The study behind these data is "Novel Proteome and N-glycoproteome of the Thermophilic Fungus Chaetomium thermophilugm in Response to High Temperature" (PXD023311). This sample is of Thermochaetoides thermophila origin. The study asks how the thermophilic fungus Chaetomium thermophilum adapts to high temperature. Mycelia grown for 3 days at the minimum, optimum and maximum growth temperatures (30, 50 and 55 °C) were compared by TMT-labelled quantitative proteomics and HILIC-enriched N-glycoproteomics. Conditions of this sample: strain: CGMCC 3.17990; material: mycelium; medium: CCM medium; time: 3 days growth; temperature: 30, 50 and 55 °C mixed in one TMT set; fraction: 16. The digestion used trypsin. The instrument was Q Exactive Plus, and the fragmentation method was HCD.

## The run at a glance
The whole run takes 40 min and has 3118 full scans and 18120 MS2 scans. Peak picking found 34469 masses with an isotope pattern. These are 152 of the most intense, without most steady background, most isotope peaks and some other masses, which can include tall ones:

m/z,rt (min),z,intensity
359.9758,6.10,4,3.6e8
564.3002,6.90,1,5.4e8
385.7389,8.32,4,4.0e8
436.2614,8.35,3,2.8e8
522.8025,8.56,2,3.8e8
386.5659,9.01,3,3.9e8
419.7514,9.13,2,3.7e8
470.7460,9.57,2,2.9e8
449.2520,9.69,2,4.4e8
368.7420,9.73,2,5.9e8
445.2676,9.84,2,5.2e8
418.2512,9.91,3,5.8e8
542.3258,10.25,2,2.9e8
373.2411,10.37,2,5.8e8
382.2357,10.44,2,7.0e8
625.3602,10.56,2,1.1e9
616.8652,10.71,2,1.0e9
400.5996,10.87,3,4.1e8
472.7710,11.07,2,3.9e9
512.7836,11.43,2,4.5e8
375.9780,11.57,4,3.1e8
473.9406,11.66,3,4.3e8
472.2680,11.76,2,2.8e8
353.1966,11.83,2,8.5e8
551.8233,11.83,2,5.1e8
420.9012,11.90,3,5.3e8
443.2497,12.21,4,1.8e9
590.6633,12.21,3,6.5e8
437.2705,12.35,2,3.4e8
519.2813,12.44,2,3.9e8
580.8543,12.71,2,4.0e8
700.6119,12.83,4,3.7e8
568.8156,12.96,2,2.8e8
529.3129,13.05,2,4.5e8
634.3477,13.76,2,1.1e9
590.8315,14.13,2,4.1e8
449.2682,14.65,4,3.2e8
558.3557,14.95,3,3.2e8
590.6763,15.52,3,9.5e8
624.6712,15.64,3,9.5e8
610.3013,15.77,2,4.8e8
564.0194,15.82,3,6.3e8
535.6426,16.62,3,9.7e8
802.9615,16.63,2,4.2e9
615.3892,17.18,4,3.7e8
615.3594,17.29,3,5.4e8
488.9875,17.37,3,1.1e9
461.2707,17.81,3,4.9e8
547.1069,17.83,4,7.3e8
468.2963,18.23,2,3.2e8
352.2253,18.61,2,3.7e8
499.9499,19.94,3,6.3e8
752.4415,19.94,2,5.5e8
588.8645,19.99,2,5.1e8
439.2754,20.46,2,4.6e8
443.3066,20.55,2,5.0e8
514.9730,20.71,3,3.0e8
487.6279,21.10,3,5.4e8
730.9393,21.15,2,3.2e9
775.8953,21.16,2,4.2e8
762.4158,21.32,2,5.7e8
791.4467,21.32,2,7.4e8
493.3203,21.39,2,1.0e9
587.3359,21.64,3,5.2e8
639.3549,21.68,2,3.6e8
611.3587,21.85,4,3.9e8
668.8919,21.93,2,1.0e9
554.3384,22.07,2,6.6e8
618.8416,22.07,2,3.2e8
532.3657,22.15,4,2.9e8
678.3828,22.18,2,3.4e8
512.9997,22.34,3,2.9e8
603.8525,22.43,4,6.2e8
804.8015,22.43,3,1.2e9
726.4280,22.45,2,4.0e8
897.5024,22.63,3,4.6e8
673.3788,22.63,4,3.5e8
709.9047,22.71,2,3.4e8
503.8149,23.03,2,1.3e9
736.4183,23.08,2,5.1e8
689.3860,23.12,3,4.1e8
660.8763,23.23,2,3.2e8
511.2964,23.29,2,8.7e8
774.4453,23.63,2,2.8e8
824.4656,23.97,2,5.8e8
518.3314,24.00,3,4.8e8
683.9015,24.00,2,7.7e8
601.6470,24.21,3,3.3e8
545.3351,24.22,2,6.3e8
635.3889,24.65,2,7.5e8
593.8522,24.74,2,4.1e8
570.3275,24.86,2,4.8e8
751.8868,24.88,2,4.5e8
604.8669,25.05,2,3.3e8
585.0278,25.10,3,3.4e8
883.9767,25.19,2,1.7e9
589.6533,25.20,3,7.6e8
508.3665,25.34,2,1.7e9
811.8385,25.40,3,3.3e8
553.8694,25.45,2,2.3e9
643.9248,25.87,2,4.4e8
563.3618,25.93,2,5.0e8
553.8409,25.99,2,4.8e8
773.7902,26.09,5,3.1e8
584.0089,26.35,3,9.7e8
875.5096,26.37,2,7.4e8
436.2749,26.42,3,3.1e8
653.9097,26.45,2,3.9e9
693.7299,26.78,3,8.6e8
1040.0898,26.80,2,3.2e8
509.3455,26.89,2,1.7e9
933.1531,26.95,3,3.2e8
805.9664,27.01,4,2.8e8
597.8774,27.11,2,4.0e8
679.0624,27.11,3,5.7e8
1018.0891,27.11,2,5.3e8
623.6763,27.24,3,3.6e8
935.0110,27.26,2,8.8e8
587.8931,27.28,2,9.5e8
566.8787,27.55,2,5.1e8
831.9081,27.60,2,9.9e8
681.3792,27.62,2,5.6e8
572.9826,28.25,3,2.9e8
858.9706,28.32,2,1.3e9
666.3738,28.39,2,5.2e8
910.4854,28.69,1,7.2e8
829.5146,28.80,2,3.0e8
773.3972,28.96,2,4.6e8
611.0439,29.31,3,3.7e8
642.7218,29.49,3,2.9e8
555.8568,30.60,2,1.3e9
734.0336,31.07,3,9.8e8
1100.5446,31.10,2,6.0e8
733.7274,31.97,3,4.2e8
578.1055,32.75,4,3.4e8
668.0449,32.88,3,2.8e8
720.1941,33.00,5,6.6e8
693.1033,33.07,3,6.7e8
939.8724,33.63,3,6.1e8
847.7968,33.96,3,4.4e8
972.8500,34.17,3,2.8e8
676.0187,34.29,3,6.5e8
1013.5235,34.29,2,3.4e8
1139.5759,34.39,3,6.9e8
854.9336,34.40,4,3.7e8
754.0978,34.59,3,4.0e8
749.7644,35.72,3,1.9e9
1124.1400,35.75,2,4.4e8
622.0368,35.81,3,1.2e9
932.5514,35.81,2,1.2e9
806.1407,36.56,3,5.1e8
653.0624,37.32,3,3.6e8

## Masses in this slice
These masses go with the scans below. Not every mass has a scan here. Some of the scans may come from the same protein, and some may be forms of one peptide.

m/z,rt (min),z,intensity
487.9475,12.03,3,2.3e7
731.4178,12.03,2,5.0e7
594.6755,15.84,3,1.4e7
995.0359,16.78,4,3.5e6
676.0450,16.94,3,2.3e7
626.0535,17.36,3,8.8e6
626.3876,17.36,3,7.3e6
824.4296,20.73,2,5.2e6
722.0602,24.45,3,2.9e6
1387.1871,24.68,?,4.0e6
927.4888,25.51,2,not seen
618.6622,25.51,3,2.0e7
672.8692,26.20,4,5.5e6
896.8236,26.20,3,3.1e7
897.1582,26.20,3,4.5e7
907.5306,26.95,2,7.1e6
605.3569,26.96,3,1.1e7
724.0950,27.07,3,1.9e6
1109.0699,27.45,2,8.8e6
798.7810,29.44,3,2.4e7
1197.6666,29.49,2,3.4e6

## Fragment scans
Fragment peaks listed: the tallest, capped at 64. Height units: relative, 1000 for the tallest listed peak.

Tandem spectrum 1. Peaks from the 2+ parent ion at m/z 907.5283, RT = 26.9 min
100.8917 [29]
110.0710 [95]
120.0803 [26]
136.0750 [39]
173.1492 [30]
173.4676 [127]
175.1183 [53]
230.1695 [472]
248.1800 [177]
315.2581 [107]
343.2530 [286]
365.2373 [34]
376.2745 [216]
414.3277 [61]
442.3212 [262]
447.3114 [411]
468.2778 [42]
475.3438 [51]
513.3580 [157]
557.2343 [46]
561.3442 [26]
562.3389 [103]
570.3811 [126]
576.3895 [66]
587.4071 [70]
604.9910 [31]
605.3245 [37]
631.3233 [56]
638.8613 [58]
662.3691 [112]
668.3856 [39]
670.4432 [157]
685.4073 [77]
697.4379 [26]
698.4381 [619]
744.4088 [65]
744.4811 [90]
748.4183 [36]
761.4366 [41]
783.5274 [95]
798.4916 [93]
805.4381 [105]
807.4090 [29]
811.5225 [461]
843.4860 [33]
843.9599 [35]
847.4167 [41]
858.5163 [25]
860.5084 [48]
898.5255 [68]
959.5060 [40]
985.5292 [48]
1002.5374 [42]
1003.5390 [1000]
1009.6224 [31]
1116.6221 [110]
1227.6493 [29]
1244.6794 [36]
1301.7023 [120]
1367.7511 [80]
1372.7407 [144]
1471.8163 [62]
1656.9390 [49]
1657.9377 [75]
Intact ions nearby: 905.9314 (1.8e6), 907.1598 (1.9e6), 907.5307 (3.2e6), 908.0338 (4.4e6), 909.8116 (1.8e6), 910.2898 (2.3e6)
First choice: [TMT6plex]-LVAGQIPTGWDAK[TMT6plex]
Match probability: 99%
From: Fatty acid synthase subunit alpha (CTHT_0037740, G0S866, Chaetomium thermophilum)
Peaks accounted for: whole tag (230.1695), a1 (315.2581), b1 (343.2530), y1 (376.2745), a2 (414.3277), b2 (442.3212), y2 (447.3114), b3 (513.3580), PTGWD internal (557.2343), y3 (562.3389), b4 (570.3811), a5 (670.4432), b5 (698.4381), y4 (748.4183), a6 (783.5274), y5 (805.4381), b6 (811.5225), parent-H2O++ (898.5255), y7-H2O (985.5292), y7 (1003.5390), b8 (1009.6224), y8 (1116.6221), y9-NH3 (1227.6493), y9 (1244.6794), y10 (1301.7023), b11 (1367.7511), y11 (1372.7407), y12 (1471.8163)

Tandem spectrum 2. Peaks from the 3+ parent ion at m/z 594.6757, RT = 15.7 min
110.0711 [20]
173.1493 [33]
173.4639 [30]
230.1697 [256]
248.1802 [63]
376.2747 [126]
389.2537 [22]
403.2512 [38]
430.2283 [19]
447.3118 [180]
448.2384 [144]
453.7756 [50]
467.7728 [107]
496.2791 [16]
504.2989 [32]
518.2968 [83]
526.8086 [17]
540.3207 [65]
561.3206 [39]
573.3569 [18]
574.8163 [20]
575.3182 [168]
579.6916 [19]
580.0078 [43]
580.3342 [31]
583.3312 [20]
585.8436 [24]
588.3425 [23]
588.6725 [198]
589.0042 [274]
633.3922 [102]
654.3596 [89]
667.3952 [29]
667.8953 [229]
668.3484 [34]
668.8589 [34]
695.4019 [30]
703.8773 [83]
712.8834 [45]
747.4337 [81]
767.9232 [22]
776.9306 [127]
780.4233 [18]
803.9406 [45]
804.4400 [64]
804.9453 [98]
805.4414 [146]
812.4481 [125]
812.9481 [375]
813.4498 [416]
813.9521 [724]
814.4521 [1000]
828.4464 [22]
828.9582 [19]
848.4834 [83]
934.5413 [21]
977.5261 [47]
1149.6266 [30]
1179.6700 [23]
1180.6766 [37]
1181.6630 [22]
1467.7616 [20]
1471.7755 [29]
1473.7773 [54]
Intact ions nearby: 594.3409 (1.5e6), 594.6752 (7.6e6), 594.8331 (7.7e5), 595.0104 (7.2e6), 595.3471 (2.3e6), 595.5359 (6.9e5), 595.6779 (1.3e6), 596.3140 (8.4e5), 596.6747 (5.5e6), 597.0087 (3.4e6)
First choice: [TMT6plex]-W[Dioxidation]K[TMT6plex]ETNWAK[TMT6plex]
Match probability: 90%
From: 60S ribosomal protein L14-like protein (CTHT_0014490, G0S1R0, Chaetomium thermophilum)
Peaks accounted for: whole tag (230.1697), y1 (376.2747), b2++ (403.2512), y2 (447.3118), b1 (448.2384), b3++ (467.7728), b4++ (518.2968), b5++ (575.3182), parent-H2O+++ (588.6725), parent-NH3+++ (589.0042), y3 (633.3922), y7++ (667.8953), b7++ (703.8773), y4 (747.4337), y5 (848.4834), b3 (934.5413), y6 (977.5261), b5 (1149.6266)

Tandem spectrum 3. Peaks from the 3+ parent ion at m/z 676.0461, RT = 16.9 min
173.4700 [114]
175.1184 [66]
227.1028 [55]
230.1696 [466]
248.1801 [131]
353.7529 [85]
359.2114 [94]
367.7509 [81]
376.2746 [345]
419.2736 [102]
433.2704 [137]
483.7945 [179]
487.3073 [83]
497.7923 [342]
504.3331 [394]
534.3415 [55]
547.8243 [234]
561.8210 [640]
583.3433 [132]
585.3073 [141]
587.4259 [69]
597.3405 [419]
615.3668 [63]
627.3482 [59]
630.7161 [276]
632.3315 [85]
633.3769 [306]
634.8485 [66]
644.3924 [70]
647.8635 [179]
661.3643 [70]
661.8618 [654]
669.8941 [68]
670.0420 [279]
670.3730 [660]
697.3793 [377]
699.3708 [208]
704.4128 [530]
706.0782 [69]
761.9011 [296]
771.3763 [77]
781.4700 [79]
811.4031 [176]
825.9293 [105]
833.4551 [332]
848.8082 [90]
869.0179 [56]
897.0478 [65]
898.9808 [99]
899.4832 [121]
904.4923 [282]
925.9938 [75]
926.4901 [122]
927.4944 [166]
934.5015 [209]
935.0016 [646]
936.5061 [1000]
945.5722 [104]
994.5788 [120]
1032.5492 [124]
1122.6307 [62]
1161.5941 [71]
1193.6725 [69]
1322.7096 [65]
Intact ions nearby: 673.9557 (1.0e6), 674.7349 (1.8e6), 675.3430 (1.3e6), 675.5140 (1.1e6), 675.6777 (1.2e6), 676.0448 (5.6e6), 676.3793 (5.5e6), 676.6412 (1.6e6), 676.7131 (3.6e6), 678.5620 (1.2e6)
First choice: [TMT6plex]-K[TMT6plex]FMEQAEAEQK[TMT6plex]
Match probability: 99%
From: ATP synthase subunit K, mitochondrial (CTHT_0036790, G0S7L8, Chaetomium thermophilum)
Peaks accounted for: whole tag (230.1696), b2++ (367.7509), y1 (376.2746), b3++ (433.2704), y2-NH3 (487.3073), b4++ (497.7923), y2 (504.3331), b5++ (561.8210), b1 (587.4259), b6++ (597.3405), y3-H2O (615.3668), y3 (633.3769), b7++ (661.8618), parent-H2O+++ (670.0420), parent-NH3+++ (670.3730), b8++ (697.3793), y4 (704.4128), b9++ (761.9011), b10++ (825.9293), y5 (833.4551), y6 (904.4923), b4 (994.5788), y7 (1032.5492), b5 (1122.6307), y8 (1161.5941), b6 (1193.6725), b7 (1322.7096)

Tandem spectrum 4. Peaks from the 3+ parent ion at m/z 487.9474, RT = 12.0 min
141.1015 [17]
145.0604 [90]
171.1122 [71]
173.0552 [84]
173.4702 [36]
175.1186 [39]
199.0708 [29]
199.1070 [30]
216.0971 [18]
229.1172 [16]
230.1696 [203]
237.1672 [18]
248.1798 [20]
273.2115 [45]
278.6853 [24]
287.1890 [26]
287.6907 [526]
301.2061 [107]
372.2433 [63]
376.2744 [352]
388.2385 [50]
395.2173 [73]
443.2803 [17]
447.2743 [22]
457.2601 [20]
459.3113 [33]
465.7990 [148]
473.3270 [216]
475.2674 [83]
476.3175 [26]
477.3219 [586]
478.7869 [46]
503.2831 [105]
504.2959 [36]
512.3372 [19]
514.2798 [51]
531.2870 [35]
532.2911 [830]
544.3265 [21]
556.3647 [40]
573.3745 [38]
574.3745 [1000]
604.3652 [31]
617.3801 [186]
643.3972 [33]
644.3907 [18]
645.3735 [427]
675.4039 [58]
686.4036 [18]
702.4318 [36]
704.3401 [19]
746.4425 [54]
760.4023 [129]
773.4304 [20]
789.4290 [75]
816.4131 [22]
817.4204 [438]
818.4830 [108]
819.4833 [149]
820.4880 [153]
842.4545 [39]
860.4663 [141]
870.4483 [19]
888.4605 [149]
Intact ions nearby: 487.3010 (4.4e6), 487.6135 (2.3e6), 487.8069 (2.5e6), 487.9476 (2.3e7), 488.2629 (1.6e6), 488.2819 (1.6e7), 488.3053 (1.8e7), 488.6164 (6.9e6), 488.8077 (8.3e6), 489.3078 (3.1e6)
First choice: [TMT6plex]-ASSGIN[Deamidated]GAPTK[TMT6plex]
Match probability: 99%
From: Fumarate reductase (CTHT_0047930, G0SAV6, Chaetomium thermophilum)
Peaks accounted for: SG internal (145.0604), GI internal (171.1122), N[Deamidated]G internal (173.0552), PT internal (199.1070), IN[Deamidated] internal (229.1172), whole tag (230.1696), a1 (273.2115), y3-H2O++ (278.6853), y3++ (287.6907), b1 (301.2061), y1 (376.2744), b2 (388.2385), a3 (447.2743), b3-H2O (457.2601), y2-H2O (459.3113), b3 (475.2674), y2 (477.3219), a4 (504.2959), b4-H2O (514.2798), b4 (532.2911), y3-H2O (556.3647), y3 (574.3745), a5 (617.3801), b5 (645.3735), y5 (702.4318), b6 (760.4023), a7 (789.4290), b7 (817.4204), a8 (860.4663), b8-H2O (870.4483), b8 (888.4605)

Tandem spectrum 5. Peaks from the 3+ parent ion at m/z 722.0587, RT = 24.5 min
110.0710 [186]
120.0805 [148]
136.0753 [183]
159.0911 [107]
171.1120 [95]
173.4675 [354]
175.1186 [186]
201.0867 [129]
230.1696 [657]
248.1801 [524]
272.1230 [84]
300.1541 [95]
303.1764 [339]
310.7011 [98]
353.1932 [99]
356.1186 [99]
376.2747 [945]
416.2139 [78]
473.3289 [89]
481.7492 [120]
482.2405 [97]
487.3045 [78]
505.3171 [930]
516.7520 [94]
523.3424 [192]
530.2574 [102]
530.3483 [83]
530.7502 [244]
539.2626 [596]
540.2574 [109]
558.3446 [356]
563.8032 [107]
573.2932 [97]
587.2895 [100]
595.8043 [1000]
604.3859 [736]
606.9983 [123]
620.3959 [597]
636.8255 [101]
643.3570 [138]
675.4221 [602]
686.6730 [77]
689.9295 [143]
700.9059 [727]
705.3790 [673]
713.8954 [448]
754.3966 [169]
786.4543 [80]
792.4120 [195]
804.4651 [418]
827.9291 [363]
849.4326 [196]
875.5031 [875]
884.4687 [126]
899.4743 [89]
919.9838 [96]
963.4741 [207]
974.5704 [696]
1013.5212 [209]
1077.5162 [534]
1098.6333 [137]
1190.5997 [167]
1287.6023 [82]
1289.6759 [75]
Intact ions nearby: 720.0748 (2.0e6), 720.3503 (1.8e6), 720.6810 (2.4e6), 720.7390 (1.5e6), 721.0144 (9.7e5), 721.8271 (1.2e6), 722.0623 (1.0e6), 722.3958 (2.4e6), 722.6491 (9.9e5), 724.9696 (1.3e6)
First choice: [TMT6plex]-GTGLM[Oxidation]SGNNIVAEAVEK[TMT6plex]
Match probability: 99%
From: Fatty acid synthase subunit alpha (CTHT_0037740, G0S866, Chaetomium thermophilum)
Peaks accounted for: GL internal (171.1120), AE internal (201.0867), whole tag (230.1696), AEA internal (272.1230), VAE internal (300.1541), y1 (376.2747), y2-H2O (487.3045), y2 (505.3171), a4 (530.3483), b4 (558.3446), y3 (604.3859), y4 (675.4221), b5 (705.3790), y5-H2O (786.4543), b6 (792.4120), y5 (804.4651), b7 (849.4326), y6 (875.5031), b8-CH4SO (899.4743), b8 (963.4741), y7 (974.5704), b9-CH4SO (1013.5212), b9 (1077.5162), b10 (1190.5997), b11 (1289.6759)

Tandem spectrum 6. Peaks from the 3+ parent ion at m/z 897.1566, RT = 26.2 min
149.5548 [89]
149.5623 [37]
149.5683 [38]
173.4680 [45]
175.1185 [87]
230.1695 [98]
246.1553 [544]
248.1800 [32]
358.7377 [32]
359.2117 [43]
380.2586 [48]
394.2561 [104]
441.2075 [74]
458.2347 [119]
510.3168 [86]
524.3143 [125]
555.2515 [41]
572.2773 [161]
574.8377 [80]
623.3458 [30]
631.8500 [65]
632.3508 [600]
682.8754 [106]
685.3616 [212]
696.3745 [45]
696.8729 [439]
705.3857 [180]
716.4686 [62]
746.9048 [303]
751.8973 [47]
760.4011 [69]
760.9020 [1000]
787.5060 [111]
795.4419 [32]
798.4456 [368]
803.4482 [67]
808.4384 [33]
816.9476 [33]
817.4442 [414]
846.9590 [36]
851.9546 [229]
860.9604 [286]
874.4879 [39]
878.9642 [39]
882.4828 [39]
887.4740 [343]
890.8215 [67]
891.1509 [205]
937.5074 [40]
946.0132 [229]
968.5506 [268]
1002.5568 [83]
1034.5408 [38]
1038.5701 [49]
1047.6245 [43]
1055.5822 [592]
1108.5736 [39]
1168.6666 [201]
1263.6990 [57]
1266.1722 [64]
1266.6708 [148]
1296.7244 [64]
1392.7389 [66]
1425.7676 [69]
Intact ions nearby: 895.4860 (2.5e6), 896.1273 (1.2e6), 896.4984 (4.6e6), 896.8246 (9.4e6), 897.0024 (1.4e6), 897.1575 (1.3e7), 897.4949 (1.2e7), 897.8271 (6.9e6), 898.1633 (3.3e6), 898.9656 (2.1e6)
First choice: [TMT6plex]-EK[TMT6plex]APYTDEQLSAVLLNPDAR with an M+1 precursor
Match probability: 99%
From: Fatty acid synthase subunit alpha (CTHT_0037740, G0S866, Chaetomium thermophilum)
Peaks accounted for: y1 (175.1185), whole tag (230.1695), y2 (246.1553), b2++ (358.7377), b1 (359.2117), b3++ (394.2561), y4-NH3 (441.2075), y4 (458.2347), b5++ (524.3143), y5-NH3 (555.2515), y5 (572.2773), b6++ (574.8377), b7-H2O++ (623.3458), b7++ (632.3508), y6 (685.3616), b8++ (696.8729), b2 (716.4686), b9-H2O++ (751.8973), b9++ (760.9020), b3 (787.5060), y7 (798.4456), b10-H2O++ (808.4384), b10++ (817.4442), b11-H2O++ (851.9546), b11++ (860.9604), b12-H2O++ (887.4740), parent-H2O+++ (890.8215), parent-NH3+++ (891.1509), b13-NH3++ (937.5074), b13++ (946.0132), y9 (968.5506), b14++ (1002.5568), b5 (1047.6245), y10 (1055.5822), y11 (1168.6666), b7 (1263.6990), y12 (1296.7244), b8 (1392.7389), y13 (1425.7676)

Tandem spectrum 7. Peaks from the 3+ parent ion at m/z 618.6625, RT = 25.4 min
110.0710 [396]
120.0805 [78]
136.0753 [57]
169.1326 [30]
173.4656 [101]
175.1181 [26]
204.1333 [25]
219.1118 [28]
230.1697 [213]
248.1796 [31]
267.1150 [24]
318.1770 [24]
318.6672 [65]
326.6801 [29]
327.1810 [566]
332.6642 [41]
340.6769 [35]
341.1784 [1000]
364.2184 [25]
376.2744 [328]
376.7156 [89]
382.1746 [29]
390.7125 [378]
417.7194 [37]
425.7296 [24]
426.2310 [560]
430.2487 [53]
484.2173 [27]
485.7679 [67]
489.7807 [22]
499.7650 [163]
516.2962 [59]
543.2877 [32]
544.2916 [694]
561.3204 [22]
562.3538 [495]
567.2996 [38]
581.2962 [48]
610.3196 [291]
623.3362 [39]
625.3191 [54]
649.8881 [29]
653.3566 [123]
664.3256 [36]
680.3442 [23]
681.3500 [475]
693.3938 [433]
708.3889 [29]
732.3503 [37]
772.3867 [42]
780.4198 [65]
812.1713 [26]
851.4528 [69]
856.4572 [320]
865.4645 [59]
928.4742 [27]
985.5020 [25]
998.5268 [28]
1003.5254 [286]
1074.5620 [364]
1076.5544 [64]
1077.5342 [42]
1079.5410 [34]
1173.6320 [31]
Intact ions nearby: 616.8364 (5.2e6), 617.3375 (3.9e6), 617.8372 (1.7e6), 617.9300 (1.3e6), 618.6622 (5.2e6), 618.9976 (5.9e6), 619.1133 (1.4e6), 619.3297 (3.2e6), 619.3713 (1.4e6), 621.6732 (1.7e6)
First choice: [TMT6plex]-AENHVAFYMWK[TMT6plex]
Match probability: 99%
From: Fumarate reductase (CTHT_0047930, G0SAV6, Chaetomium thermophilum)
Peaks accounted for: imm H (110.0710), imm F (120.0805), imm Y (136.0753), AF internal (219.1118), whole tag (230.1697), b4-NH3++ (332.6642), b4++ (341.1784), y1 (376.2744), AFY internal (382.1746), b5++ (390.7125), b6-NH3++ (417.7194), b6++ (426.2310), b2 (430.2487), b7++ (499.7650), a3 (516.2962), b3 (544.2916), y2 (562.3538), b8++ (581.2962), a4 (653.3566), b4-NH3 (664.3256), b4 (681.3500), y3 (693.3938), b5 (780.4198), b6 (851.4528), y4 (856.4572), b7 (998.5268), y5 (1003.5254), y6 (1074.5620), y7 (1173.6320)

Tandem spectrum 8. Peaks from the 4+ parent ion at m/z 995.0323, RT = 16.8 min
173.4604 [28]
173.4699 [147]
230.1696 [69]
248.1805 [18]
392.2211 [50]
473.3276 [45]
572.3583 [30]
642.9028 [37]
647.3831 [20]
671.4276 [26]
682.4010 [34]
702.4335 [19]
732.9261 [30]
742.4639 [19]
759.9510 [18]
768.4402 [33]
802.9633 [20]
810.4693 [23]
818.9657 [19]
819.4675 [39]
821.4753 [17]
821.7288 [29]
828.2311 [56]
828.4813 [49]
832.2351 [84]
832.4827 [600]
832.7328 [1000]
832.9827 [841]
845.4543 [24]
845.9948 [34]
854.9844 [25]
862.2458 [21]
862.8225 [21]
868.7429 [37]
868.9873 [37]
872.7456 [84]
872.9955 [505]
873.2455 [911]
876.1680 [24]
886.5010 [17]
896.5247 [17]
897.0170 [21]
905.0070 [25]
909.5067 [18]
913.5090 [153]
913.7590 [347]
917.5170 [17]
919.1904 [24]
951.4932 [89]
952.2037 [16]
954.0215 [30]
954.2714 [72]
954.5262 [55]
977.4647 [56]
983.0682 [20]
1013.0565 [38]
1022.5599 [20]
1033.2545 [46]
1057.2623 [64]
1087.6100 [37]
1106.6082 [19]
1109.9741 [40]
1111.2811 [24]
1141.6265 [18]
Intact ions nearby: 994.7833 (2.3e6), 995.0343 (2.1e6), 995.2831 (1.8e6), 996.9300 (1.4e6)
First choice: no confident match

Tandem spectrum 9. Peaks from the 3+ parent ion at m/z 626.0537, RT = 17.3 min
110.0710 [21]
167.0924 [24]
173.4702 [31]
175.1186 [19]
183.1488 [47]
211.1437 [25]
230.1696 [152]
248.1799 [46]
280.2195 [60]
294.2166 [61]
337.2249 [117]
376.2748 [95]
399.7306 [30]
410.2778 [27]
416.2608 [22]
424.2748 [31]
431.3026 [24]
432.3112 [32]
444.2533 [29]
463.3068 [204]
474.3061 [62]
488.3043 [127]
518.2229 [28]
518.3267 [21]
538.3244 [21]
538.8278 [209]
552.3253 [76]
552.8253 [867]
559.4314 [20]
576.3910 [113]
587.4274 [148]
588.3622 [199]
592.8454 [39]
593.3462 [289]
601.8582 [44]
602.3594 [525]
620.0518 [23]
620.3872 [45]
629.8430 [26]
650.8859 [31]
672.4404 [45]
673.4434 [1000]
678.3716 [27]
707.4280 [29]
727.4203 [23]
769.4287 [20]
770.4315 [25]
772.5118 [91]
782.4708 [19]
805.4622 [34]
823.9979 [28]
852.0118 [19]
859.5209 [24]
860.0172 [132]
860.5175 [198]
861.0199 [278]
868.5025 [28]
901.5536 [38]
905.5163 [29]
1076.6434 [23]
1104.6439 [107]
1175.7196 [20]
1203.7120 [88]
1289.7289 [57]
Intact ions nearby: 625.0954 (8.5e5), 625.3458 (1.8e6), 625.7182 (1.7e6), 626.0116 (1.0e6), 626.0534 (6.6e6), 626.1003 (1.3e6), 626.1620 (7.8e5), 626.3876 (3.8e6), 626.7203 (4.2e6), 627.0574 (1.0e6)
First choice: [TMT6plex]-K[TMT6plex]PYQEVPLSK[TMT6plex]
Match probability: 99%
From: Fatty acid synthase subunit alpha (CTHT_0037740, G0S866, Chaetomium thermophilum)
Peaks accounted for: PL-CO internal (183.1488), PL internal (211.1437), whole tag (230.1696), b1++ (294.2166), y4++ (337.2249), y1 (376.2748), b3++ (424.2748), y2 (463.3068), b4++ (488.3043), PYQE internal (518.2229), b5++ (552.8253), a1 (559.4314), y3 (576.3910), b1 (587.4274), b6++ (602.3594), parent-H2O+++ (620.0518), parent-H2O+++ M+1 (620.3872), b7++ (650.8859), y4 (673.4434), b8++ (707.4280), y5 (772.5118), y6 (901.5536), a5 (1076.6434), b5 (1104.6439), a6 (1175.7196), b6 (1203.7120), y9 (1289.7289)

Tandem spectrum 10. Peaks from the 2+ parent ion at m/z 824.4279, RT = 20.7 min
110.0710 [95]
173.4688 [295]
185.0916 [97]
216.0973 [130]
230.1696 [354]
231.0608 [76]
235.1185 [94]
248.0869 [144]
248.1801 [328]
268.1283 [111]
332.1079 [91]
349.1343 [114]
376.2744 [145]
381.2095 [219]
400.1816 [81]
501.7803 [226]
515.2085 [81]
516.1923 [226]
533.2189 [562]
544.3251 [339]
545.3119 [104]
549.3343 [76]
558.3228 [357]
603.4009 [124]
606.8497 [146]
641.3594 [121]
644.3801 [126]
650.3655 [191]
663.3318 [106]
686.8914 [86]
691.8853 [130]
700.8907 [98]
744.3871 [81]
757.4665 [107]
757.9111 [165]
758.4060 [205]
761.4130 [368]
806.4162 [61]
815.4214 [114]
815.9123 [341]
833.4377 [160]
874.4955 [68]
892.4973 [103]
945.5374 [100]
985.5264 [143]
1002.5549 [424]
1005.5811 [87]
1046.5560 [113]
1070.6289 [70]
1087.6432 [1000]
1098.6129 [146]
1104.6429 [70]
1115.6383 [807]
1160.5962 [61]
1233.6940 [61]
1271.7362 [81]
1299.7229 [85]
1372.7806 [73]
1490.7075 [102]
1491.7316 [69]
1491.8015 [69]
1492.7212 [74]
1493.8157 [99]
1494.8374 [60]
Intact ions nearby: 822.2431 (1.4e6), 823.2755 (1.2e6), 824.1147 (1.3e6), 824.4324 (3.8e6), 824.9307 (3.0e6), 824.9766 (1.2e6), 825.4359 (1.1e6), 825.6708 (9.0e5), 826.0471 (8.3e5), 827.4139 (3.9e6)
First choice: [TMT6plex]-YRPDLAGLPSTND
Match probability: 99%
From: Fumarate reductase (CTHT_0047930, G0SAV6, Chaetomium thermophilum)
Peaks accounted for: PS internal (185.0916), TN internal (216.0973), whole tag (230.1696), y2-NH3 (231.0608), y2 (248.0869), y3-NH3 (332.1079), y3 (349.1343), PSTN internal (400.1816), b7++ (501.7803), y5-H2O (515.2085), y5-NH3 (516.1923), y5 (533.2189), b2 (549.3343), b8++ (558.3228), b9++ (606.8497), b10-H2O++ (641.3594), b10++ (650.3655), b11-H2O++ (691.8853), b11++ (700.8907), b4-NH3 (744.3871), b12++ (757.9111), b12++ M+1 (758.4060), b4 (761.4130), parent-H2O++ (815.4214), parent-NH3++ (815.9123), b5 (874.4955), b6 (945.5374), b7-NH3 (985.5264), b7 (1002.5549), a8 (1087.6432), b8-NH3 (1098.6129), b8 (1115.6383), a10 (1271.7362), b10 (1299.7229)

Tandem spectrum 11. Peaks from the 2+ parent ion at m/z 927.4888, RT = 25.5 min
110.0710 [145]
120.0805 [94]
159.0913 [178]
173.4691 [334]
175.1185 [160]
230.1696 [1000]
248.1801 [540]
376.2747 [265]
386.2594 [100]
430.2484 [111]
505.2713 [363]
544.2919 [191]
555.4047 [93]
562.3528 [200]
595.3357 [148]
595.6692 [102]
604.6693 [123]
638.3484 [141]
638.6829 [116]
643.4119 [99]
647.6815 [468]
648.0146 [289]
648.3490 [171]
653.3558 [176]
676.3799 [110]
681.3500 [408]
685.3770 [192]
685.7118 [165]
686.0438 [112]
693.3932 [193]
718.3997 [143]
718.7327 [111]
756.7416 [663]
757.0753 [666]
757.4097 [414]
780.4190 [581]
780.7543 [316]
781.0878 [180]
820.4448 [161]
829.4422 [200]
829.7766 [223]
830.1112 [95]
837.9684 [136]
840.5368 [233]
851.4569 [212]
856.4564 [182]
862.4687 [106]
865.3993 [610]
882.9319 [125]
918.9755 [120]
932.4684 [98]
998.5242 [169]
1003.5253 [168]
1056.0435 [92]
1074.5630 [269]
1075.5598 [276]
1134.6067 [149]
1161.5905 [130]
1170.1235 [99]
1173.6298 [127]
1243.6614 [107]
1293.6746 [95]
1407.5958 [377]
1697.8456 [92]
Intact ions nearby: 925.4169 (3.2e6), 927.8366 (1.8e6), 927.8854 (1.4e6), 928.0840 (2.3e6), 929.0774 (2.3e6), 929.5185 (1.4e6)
The same neutral mass as scan 7, at another charge and at about the same time. Recurring here: that scan's b7, y1, y2, y3, y4, y5, y6 and y7.
First choice: [TMT6plex]-AENHVAFYMWK[TMT6plex]
Match probability: 99%
From: Fumarate reductase (CTHT_0047930, G0SAV6, Chaetomium thermophilum)
Peaks accounted for: imm H (110.0710), imm F (120.0805), imm W (159.0913), whole tag (230.1696), y1 (376.2747), b2 (430.2484), b3 (544.2919), y2 (562.3528), a4 (653.3558), b4 (681.3500), y3 (693.3932), b5 (780.4190), b6 (851.4569), y4 (856.4564), parent-NH3++ (918.9755), b7 (998.5242), y5 (1003.5253), y6 (1074.5630), y6 M+1 (1075.5598), b8 (1161.5905), y7 (1173.6298)

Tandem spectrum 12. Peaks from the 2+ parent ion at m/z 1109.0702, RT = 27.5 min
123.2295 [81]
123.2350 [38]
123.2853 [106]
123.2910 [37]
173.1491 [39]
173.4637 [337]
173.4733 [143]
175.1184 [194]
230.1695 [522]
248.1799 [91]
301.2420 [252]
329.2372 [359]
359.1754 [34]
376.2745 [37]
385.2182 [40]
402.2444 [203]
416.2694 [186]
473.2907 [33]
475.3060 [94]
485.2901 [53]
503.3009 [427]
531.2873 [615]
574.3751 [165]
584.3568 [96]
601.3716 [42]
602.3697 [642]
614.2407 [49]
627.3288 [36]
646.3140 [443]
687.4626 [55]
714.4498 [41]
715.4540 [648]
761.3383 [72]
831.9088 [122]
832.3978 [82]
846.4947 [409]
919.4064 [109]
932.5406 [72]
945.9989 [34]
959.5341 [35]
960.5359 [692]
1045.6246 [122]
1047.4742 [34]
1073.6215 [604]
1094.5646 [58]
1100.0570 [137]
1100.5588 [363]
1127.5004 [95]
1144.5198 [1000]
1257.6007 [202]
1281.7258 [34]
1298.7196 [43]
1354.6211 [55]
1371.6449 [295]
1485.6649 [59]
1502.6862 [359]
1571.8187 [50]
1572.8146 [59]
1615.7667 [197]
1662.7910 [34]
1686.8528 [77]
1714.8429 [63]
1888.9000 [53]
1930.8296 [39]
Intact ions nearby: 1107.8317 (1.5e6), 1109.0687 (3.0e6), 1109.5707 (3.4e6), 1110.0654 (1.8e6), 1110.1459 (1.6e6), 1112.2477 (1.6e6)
First choice: [TMT6plex]-VSSVIMNLPQSADDEGGLR
Match probability: 99%
From: Fumarate reductase (CTHT_0047930, G0SAV6, Chaetomium thermophilum)
Peaks accounted for: y1 (175.1184), whole tag (230.1695), a1 (301.2420), b1 (329.2372), IMN internal (359.1754), y4-NH3 (385.2182), y4 (402.2444), b2 (416.2694), a3 (475.3060), b3-H2O (485.2901), b3 (503.3009), y5 (531.2873), a4 (574.3751), b4-H2O (584.3568), b4 (602.3697), PQSADD internal (614.2407), y6 (646.3140), a5 (687.4626), b5 (715.4540), y7 (761.3383), b6 (846.4947), y9 (919.4064), a7 (932.5406), b7 (960.5359), a8 (1045.6246), y10 (1047.4742), b8 (1073.6215), parent-H2O++ (1100.0570), parent-NH3++ (1100.5588), y11-NH3 (1127.5004), y11 (1144.5198), y12 (1257.6007), b10 (1298.7196), y13-NH3 (1354.6211), y13 (1371.6449), y14-NH3 (1485.6649), y14 (1502.6862), b13 (1571.8187), b13 M+1 (1572.8146), y15 (1615.7667), b14 (1686.8528), y16 (1714.8429), y18 (1888.9000)

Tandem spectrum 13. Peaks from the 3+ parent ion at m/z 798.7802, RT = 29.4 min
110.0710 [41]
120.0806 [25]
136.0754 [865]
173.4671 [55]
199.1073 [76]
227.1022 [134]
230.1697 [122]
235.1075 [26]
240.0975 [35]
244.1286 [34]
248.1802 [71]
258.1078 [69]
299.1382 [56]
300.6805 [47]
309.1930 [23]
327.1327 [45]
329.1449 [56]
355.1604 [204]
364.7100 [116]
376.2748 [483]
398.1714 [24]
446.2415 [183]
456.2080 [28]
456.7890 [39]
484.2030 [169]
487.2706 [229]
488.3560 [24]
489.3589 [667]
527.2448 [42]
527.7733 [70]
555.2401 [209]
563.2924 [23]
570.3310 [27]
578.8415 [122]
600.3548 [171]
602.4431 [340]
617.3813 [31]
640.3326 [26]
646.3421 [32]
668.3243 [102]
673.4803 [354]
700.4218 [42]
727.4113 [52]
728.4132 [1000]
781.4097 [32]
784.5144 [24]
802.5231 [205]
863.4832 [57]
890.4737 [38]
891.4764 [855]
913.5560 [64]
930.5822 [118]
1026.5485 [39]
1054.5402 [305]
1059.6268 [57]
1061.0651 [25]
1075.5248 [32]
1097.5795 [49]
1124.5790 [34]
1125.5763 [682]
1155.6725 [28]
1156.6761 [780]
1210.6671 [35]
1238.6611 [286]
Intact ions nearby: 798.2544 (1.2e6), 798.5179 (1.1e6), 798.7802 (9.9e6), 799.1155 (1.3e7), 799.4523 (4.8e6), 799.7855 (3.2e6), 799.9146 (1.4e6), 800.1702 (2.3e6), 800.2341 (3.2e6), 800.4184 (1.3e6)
First choice: [TMT6plex]-AADLQYYAIPEQEAIIK[TMT6plex]
Match probability: 99%
From: Putative heat shock protein (CTHT_0022720, G0S4G4, Chaetomium thermophilum)
Peaks accounted for: imm Y (136.0754), PE-CO internal (199.1073), PE internal (227.1022), whole tag (230.1697), YA internal (235.1075), EQ-H2O internal (240.0975), EQ internal (258.1078), YY-CO internal (299.1382), YY internal (327.1327), QEA internal (329.1449), PEQ internal (355.1604), y1 (376.2748), YYA internal (398.1714), y6-H2O++ (456.7890), PEQE internal (484.2030), b3 (487.2706), y2 (489.3589), PEQEA internal (555.2401), y8-NH3++ (570.3310), y8++ (578.8415), b4 (600.3548), y3 (602.4431), PEQEAI internal (668.3243), y4 (673.4803), a5 (700.4218), b5 (728.4132), y5-H2O (784.5144), y5 (802.5231), a6 (863.4832), b6 (891.4764), y6-NH3 (913.5560), y6 (930.5822), a7 (1026.5485), b7 (1054.5402), y7 (1059.6268), a8 (1097.5795), b8 (1125.5763), y8 (1156.6761), a9 (1210.6671), b9 (1238.6611)

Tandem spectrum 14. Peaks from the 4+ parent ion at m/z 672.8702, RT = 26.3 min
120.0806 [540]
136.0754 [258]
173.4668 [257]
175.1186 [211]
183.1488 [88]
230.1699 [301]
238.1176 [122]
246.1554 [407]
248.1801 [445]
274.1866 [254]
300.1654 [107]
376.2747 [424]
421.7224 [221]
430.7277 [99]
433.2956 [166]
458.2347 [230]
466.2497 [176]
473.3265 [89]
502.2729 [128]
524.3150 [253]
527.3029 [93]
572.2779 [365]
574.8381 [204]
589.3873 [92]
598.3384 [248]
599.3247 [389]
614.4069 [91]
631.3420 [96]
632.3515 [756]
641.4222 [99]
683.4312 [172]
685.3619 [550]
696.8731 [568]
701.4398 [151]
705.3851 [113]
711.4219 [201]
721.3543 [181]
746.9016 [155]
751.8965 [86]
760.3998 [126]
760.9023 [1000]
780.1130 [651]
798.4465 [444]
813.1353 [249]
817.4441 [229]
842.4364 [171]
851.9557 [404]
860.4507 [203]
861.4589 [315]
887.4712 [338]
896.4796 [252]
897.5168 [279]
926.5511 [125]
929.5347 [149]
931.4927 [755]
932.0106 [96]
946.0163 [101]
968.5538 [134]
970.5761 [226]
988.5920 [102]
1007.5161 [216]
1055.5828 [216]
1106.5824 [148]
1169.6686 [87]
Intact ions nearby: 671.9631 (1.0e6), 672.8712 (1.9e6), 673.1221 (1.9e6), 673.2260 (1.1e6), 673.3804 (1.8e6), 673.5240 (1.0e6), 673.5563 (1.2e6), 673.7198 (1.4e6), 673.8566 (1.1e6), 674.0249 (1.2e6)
First choice: [TMT6plex]-EK[TMT6plex]APYTDEQLSAVLLNPDAR
Match probability: 98%
From: Fatty acid synthase subunit alpha (CTHT_0037740, G0S866, Chaetomium thermophilum)
Peaks accounted for: imm Y (136.0754), y1 (175.1186), whole tag (230.1699), y2 (246.1554), y4 (458.2347), b5++ (524.3150), y5 (572.2779), b6++ (574.8381), b7++ (632.3515), y6 (685.3619), b8++ (696.8731), b9-H2O++ (751.8965), b9++ (760.9023), y7 (798.4465), b10++ (817.4441), b11-H2O++ (851.9557), b12-H2O++ (887.4712), b12++ (896.4796), y8 (897.5168), b13++ (946.0163), y9 (968.5538), y10 (1055.5828)

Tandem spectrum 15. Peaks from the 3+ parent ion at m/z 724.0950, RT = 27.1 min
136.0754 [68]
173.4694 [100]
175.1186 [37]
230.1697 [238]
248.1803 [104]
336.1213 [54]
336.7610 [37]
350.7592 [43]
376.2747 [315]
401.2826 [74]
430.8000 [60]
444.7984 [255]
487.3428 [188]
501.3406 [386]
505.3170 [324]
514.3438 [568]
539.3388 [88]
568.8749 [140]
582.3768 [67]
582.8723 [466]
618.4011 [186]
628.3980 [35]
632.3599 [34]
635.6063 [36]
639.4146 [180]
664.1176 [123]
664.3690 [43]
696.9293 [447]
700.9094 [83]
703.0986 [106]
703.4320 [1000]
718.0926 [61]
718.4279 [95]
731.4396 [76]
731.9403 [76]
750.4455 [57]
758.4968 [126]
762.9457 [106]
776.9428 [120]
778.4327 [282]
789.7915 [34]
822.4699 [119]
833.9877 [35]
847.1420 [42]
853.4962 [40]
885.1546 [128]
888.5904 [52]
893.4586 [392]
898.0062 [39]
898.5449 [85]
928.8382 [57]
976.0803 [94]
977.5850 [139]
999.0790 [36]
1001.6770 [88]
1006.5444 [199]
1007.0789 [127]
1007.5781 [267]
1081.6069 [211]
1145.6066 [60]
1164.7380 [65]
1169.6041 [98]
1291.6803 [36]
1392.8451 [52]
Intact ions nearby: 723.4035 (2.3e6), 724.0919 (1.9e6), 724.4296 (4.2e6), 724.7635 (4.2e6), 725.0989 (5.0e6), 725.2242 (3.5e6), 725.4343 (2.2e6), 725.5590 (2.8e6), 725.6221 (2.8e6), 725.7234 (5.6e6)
First choice: [TMT6plex]-K[TMT6plex]LTSLYLDC[Carbamidomethyl]LEK[TMT6plex]
Match probability: 99%
From: Fatty acid synthase subunit alpha (CTHT_0037740, G0S866, Chaetomium thermophilum)
Peaks accounted for: imm Y (136.0754), whole tag (230.1697), b2++ (350.7592), y1 (376.2747), b3++ (401.2826), b4++ (444.7984), b5++ (501.3406), y2 (505.3170), b6++ (582.8723), y3 (618.4011), b7++ (639.4146), b8++ (696.9293), parent-H2O+++ (718.0926), parent-H2O+++ M+1 (718.4279), b9++ (776.9428), y4 (778.4327), b4 (888.5904), y5 (893.4586), b11++ (898.0062), b5 (1001.6770), y6 (1006.5444), b6 (1164.7380), y7 (1169.6041), b8 (1392.8451)

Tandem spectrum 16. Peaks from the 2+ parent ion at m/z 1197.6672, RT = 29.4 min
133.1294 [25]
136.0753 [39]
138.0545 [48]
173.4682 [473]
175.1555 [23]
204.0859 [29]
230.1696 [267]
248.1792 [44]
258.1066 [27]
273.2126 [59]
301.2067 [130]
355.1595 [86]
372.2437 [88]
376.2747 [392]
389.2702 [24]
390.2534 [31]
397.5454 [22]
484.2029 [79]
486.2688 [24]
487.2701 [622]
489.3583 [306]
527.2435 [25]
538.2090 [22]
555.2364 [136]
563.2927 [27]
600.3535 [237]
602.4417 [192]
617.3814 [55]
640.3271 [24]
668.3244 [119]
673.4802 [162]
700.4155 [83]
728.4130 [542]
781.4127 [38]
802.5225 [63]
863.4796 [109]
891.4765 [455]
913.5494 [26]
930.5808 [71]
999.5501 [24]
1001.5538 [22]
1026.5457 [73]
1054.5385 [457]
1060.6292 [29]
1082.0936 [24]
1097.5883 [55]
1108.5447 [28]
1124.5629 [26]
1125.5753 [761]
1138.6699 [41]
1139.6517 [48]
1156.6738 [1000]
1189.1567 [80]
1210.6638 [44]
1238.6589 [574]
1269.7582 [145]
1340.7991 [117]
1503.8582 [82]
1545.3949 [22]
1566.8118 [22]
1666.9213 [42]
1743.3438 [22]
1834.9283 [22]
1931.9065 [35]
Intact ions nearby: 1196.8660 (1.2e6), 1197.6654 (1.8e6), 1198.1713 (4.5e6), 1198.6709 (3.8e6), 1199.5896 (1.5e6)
The same neutral mass as scan 13, at another charge and at about the same time. Recurring here: that scan's b9, y1, y2, y3, y4, y5, y6 and y8.
First choice: [TMT6plex]-AADLQYYAIPEQEAIIK[TMT6plex]
Match probability: 99%
From: Putative heat shock protein (CTHT_0022720, G0S4G4, Chaetomium thermophilum)
Peaks accounted for: imm Y (136.0753), whole tag (230.1696), EQ internal (258.1066), a1 (273.2126), b1 (301.2067), PEQ internal (355.1595), b2 (372.2437), y1 (376.2747), PEQE internal (484.2029), b3 (487.2701), y2 (489.3583), PEQEA internal (555.2364), b4 (600.3535), y3 (602.4417), PEQEAI internal (668.3244), y4 (673.4802), a5 (700.4155), b5 (728.4130), y5 (802.5225), a6 (863.4796), b6 (891.4765), y6-NH3 (913.5494), y6 (930.5808), a7 (1026.5457), b7 (1054.5385), b8-NH3 (1108.5447), b8 (1125.5753), y8-H2O (1138.6699), y8-NH3 (1139.6517), y8 (1156.6738), parent-NH3++ (1189.1567), a9 (1210.6638), b9 (1238.6589), y9 (1269.7582), y10 (1340.7991), y11 (1503.8582), y12 (1666.9213)

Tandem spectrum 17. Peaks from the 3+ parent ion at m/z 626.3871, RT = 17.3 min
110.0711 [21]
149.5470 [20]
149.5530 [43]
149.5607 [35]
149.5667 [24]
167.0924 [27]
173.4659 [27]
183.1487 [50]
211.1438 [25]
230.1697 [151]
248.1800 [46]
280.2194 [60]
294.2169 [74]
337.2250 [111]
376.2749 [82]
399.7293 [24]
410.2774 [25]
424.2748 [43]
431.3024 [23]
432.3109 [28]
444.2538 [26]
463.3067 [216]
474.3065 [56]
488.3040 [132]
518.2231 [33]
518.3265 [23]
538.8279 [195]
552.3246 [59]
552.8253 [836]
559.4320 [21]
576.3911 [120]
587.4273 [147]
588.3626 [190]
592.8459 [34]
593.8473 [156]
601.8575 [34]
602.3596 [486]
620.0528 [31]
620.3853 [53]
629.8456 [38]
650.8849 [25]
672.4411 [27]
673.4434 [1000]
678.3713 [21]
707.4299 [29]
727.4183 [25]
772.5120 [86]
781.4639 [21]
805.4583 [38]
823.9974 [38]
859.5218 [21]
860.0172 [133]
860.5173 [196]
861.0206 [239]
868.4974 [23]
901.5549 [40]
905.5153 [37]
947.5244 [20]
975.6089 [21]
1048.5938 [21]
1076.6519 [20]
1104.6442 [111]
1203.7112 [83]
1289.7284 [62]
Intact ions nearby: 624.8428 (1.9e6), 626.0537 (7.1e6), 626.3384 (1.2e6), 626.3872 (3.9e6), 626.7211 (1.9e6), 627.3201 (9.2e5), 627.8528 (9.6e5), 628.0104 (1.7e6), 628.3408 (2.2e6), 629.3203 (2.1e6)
First choice: [TMT6plex]-K[TMT6plex]PYQEVPLSK[TMT6plex] with an M+1 precursor
Match probability: 99%
From: Fatty acid synthase subunit alpha (CTHT_0037740, G0S866, Chaetomium thermophilum)
Peaks accounted for: PL-CO internal (183.1487), PL internal (211.1438), whole tag (230.1697), b1++ (294.2169), y4++ (337.2250), y1 (376.2749), b3++ (424.2748), y2 (463.3067), b4++ (488.3040), PYQE internal (518.2231), b5++ (552.8253), a1 (559.4320), y3 (576.3911), b1 (587.4273), b6-NH3++ (593.8473), b6++ (602.3596), parent-H2O+++ (620.0528), parent-H2O+++ M+1 (620.3853), b7++ (650.8849), y4 (673.4434), b8++ (707.4299), y5 (772.5120), y6 (901.5549), b4 (975.6089), a5 (1076.6519), b5 (1104.6442), b6 (1203.7112), y9 (1289.7284)

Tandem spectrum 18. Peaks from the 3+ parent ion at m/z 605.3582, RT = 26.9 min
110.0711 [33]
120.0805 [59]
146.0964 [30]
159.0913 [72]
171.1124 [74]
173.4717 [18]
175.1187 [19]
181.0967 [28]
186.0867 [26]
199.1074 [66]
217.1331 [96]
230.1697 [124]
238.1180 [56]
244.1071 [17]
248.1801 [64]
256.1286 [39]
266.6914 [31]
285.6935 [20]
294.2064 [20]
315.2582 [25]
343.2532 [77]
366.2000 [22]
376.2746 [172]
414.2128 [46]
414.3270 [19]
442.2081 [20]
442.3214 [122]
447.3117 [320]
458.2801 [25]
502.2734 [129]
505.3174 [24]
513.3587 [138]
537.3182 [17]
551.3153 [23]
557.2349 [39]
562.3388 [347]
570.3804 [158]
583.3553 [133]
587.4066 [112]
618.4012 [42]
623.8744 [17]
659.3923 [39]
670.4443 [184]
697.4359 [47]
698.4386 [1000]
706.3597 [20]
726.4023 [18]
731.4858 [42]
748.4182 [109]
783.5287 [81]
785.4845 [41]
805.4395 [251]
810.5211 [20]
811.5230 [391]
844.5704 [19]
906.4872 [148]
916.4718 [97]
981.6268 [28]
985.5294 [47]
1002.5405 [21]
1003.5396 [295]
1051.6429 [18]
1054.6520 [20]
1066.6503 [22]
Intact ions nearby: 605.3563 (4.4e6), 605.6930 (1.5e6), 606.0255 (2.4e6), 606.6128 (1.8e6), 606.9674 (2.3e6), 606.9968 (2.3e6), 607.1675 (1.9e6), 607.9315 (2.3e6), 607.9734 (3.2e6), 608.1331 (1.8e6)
The same neutral mass as scan 1, at another charge and at about the same time. The peaks in common include that scan's b5, b6, y1, y2, y3, y4, y5 and y7.
First choice: [TMT6plex]-LVAGQIPTGWDAK[TMT6plex]
Match probability: 99%
From: Fatty acid synthase subunit alpha (CTHT_0037740, G0S866, Chaetomium thermophilum)
Peaks accounted for: imm W (159.0913), VA internal (171.1124), PT-H2O internal (181.0967), GQ internal (186.0867), PT internal (199.1074), whole tag (230.1697), PTG-H2O internal (238.1180), GW internal (244.1071), PTG internal (256.1286), a1 (315.2582), b1 (343.2532), y4-NH3++ (366.2000), y1 (376.2746), a2 (414.3270), PTGW internal (442.2081), b2 (442.3214), y2 (447.3117), y7++ (502.2734), b3 (513.3587), PTGWD internal (557.2349), y3 (562.3388), b4 (570.3804), a5 (670.4443), b5 (698.4386), y4 (748.4182), a6 (783.5287), y5 (805.4395), b6 (811.5230), y6 (906.4872), y7-H2O (985.5294), y7 (1003.5396), b9 (1066.6503)

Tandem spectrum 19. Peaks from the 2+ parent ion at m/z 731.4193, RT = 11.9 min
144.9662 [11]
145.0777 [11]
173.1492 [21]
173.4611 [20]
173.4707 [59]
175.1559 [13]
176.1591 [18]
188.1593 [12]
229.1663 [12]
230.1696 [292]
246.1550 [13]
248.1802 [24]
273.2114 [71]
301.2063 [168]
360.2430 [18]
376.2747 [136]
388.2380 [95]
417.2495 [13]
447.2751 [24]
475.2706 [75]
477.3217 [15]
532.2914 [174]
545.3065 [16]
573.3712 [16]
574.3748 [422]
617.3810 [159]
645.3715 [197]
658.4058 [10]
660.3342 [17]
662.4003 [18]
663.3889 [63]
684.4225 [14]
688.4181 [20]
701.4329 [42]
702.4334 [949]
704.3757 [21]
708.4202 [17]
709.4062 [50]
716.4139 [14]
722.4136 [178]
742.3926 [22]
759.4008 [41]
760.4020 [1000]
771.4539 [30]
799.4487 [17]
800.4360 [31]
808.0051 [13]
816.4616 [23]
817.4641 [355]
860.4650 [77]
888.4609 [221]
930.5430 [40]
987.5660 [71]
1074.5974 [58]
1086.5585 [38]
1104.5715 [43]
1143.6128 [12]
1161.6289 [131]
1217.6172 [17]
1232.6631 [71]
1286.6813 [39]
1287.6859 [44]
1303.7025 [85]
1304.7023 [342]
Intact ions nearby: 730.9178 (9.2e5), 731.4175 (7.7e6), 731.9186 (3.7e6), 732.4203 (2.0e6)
Same neutral mass as scan 4, in a different charge state and at about the same time. Shared peaks include scan 4's b4, b5, b6, b8, y1, y2, y3 and y5.
First choice: [TMT6plex]-ASSGIN[Deamidated]GAPTK[TMT6plex]
Match probability: 99%
From: Fumarate reductase (CTHT_0047930, G0SAV6, Chaetomium thermophilum)
Peaks accounted for: whole tag (230.1696), a1 (273.2114), b1 (301.2063), a2 (360.2430), y1 (376.2747), b2 (388.2380), a3 (447.2751), b3 (475.2706), y2 (477.3217), b4 (532.2914), y3 (574.3748), a5 (617.3810), b5 (645.3715), y5-H2O (684.4225), y5 (702.4334), parent-H2O++ (722.4136), b6-H2O (742.3926), b6 (760.4020), y6-H2O (799.4487), y6-NH3 (800.4360), y6 (817.4641), a8 (860.4650), b8 (888.4609), y7 (930.5430), y8 (987.5660), y9 (1074.5974), b10 (1086.5585), y10-H2O (1143.6128), y10 (1161.6289)

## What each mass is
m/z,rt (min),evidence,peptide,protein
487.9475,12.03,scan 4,[TMT6plex]-ASSGIN[Deamidated]GAPTK[TMT6plex],Fumarate reductase (G0SAV6)
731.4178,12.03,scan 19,[TMT6plex]-ASSGIN[Deamidated]GAPTK[TMT6plex],Fumarate reductase (G0SAV6)
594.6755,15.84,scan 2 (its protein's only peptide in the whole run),[TMT6plex]-W[Dioxidation]K[TMT6plex]ETNWAK[TMT6plex],60S ribosomal protein L14-like protein (G0S1R0) (rests on one peptide)
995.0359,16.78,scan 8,not assigned,-
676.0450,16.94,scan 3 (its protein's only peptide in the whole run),[TMT6plex]-K[TMT6plex]FMEQAEAEQK[TMT6plex],"ATP synthase subunit K, mitochondrial (G0S7L8) (rests on one peptide)"
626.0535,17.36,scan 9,[TMT6plex]-K[TMT6plex]PYQEVPLSK[TMT6plex],Fatty acid synthase subunit alpha (G0S866)
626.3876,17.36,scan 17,[TMT6plex]-K[TMT6plex]PYQEVPLSK[TMT6plex] with an M+1 precursor,Fatty acid synthase subunit alpha (G0S866)
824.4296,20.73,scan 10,[TMT6plex]-YRPDLAGLPSTND,Fumarate reductase (G0SAV6)
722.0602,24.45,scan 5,[TMT6plex]-GTGLM[Oxidation]SGNNIVAEAVEK[TMT6plex],Fatty acid synthase subunit alpha (G0S866)
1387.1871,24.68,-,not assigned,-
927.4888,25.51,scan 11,[TMT6plex]-AENHVAFYMWK[TMT6plex],Fumarate reductase (G0SAV6)
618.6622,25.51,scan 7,[TMT6plex]-AENHVAFYMWK[TMT6plex],Fumarate reductase (G0SAV6)
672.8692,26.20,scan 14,[TMT6plex]-EK[TMT6plex]APYTDEQLSAVLLNPDAR,Fatty acid synthase subunit alpha (G0S866)
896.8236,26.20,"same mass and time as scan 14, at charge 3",[TMT6plex]-EK[TMT6plex]APYTDEQLSAVLLNPDAR,Fatty acid synthase subunit alpha (G0S866)
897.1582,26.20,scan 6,[TMT6plex]-EK[TMT6plex]APYTDEQLSAVLLNPDAR with an M+1 precursor,Fatty acid synthase subunit alpha (G0S866)
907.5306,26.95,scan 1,[TMT6plex]-LVAGQIPTGWDAK[TMT6plex],Fatty acid synthase subunit alpha (G0S866)
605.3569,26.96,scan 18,[TMT6plex]-LVAGQIPTGWDAK[TMT6plex],Fatty acid synthase subunit alpha (G0S866)
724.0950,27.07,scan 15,[TMT6plex]-K[TMT6plex]LTSLYLDC[Carbamidomethyl]LEK[TMT6plex],Fatty acid synthase subunit alpha (G0S866)
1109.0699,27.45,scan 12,[TMT6plex]-VSSVIMNLPQSADDEGGLR,Fumarate reductase (G0SAV6)
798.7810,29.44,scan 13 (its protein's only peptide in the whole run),[TMT6plex]-AADLQYYAIPEQEAIIK[TMT6plex],Putative heat shock protein (G0S4G4) (rests on one peptide)
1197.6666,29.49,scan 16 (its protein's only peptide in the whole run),[TMT6plex]-AADLQYYAIPEQEAIIK[TMT6plex],Putative heat shock protein (G0S4G4) (rests on one peptide)

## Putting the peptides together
- Scans 1, 5, 6, 9, 14, 15, 17 and 18: 5 peptides of Fatty acid synthase subunit alpha (CTHT_0037740, G0S866, Chaetomium thermophilum). These scans cover residues 161-170, 626-637, 844-860, 1154-1166 and 1675-1694 of its 1865 residues.
- Scans 4, 7, 10, 11, 12 and 19: 4 peptides of Fumarate reductase (CTHT_0047930, G0SAV6, Chaetomium thermophilum). These scans cover residues 90-100, 275-287, 358-376 and 392-402 of its 541 residues.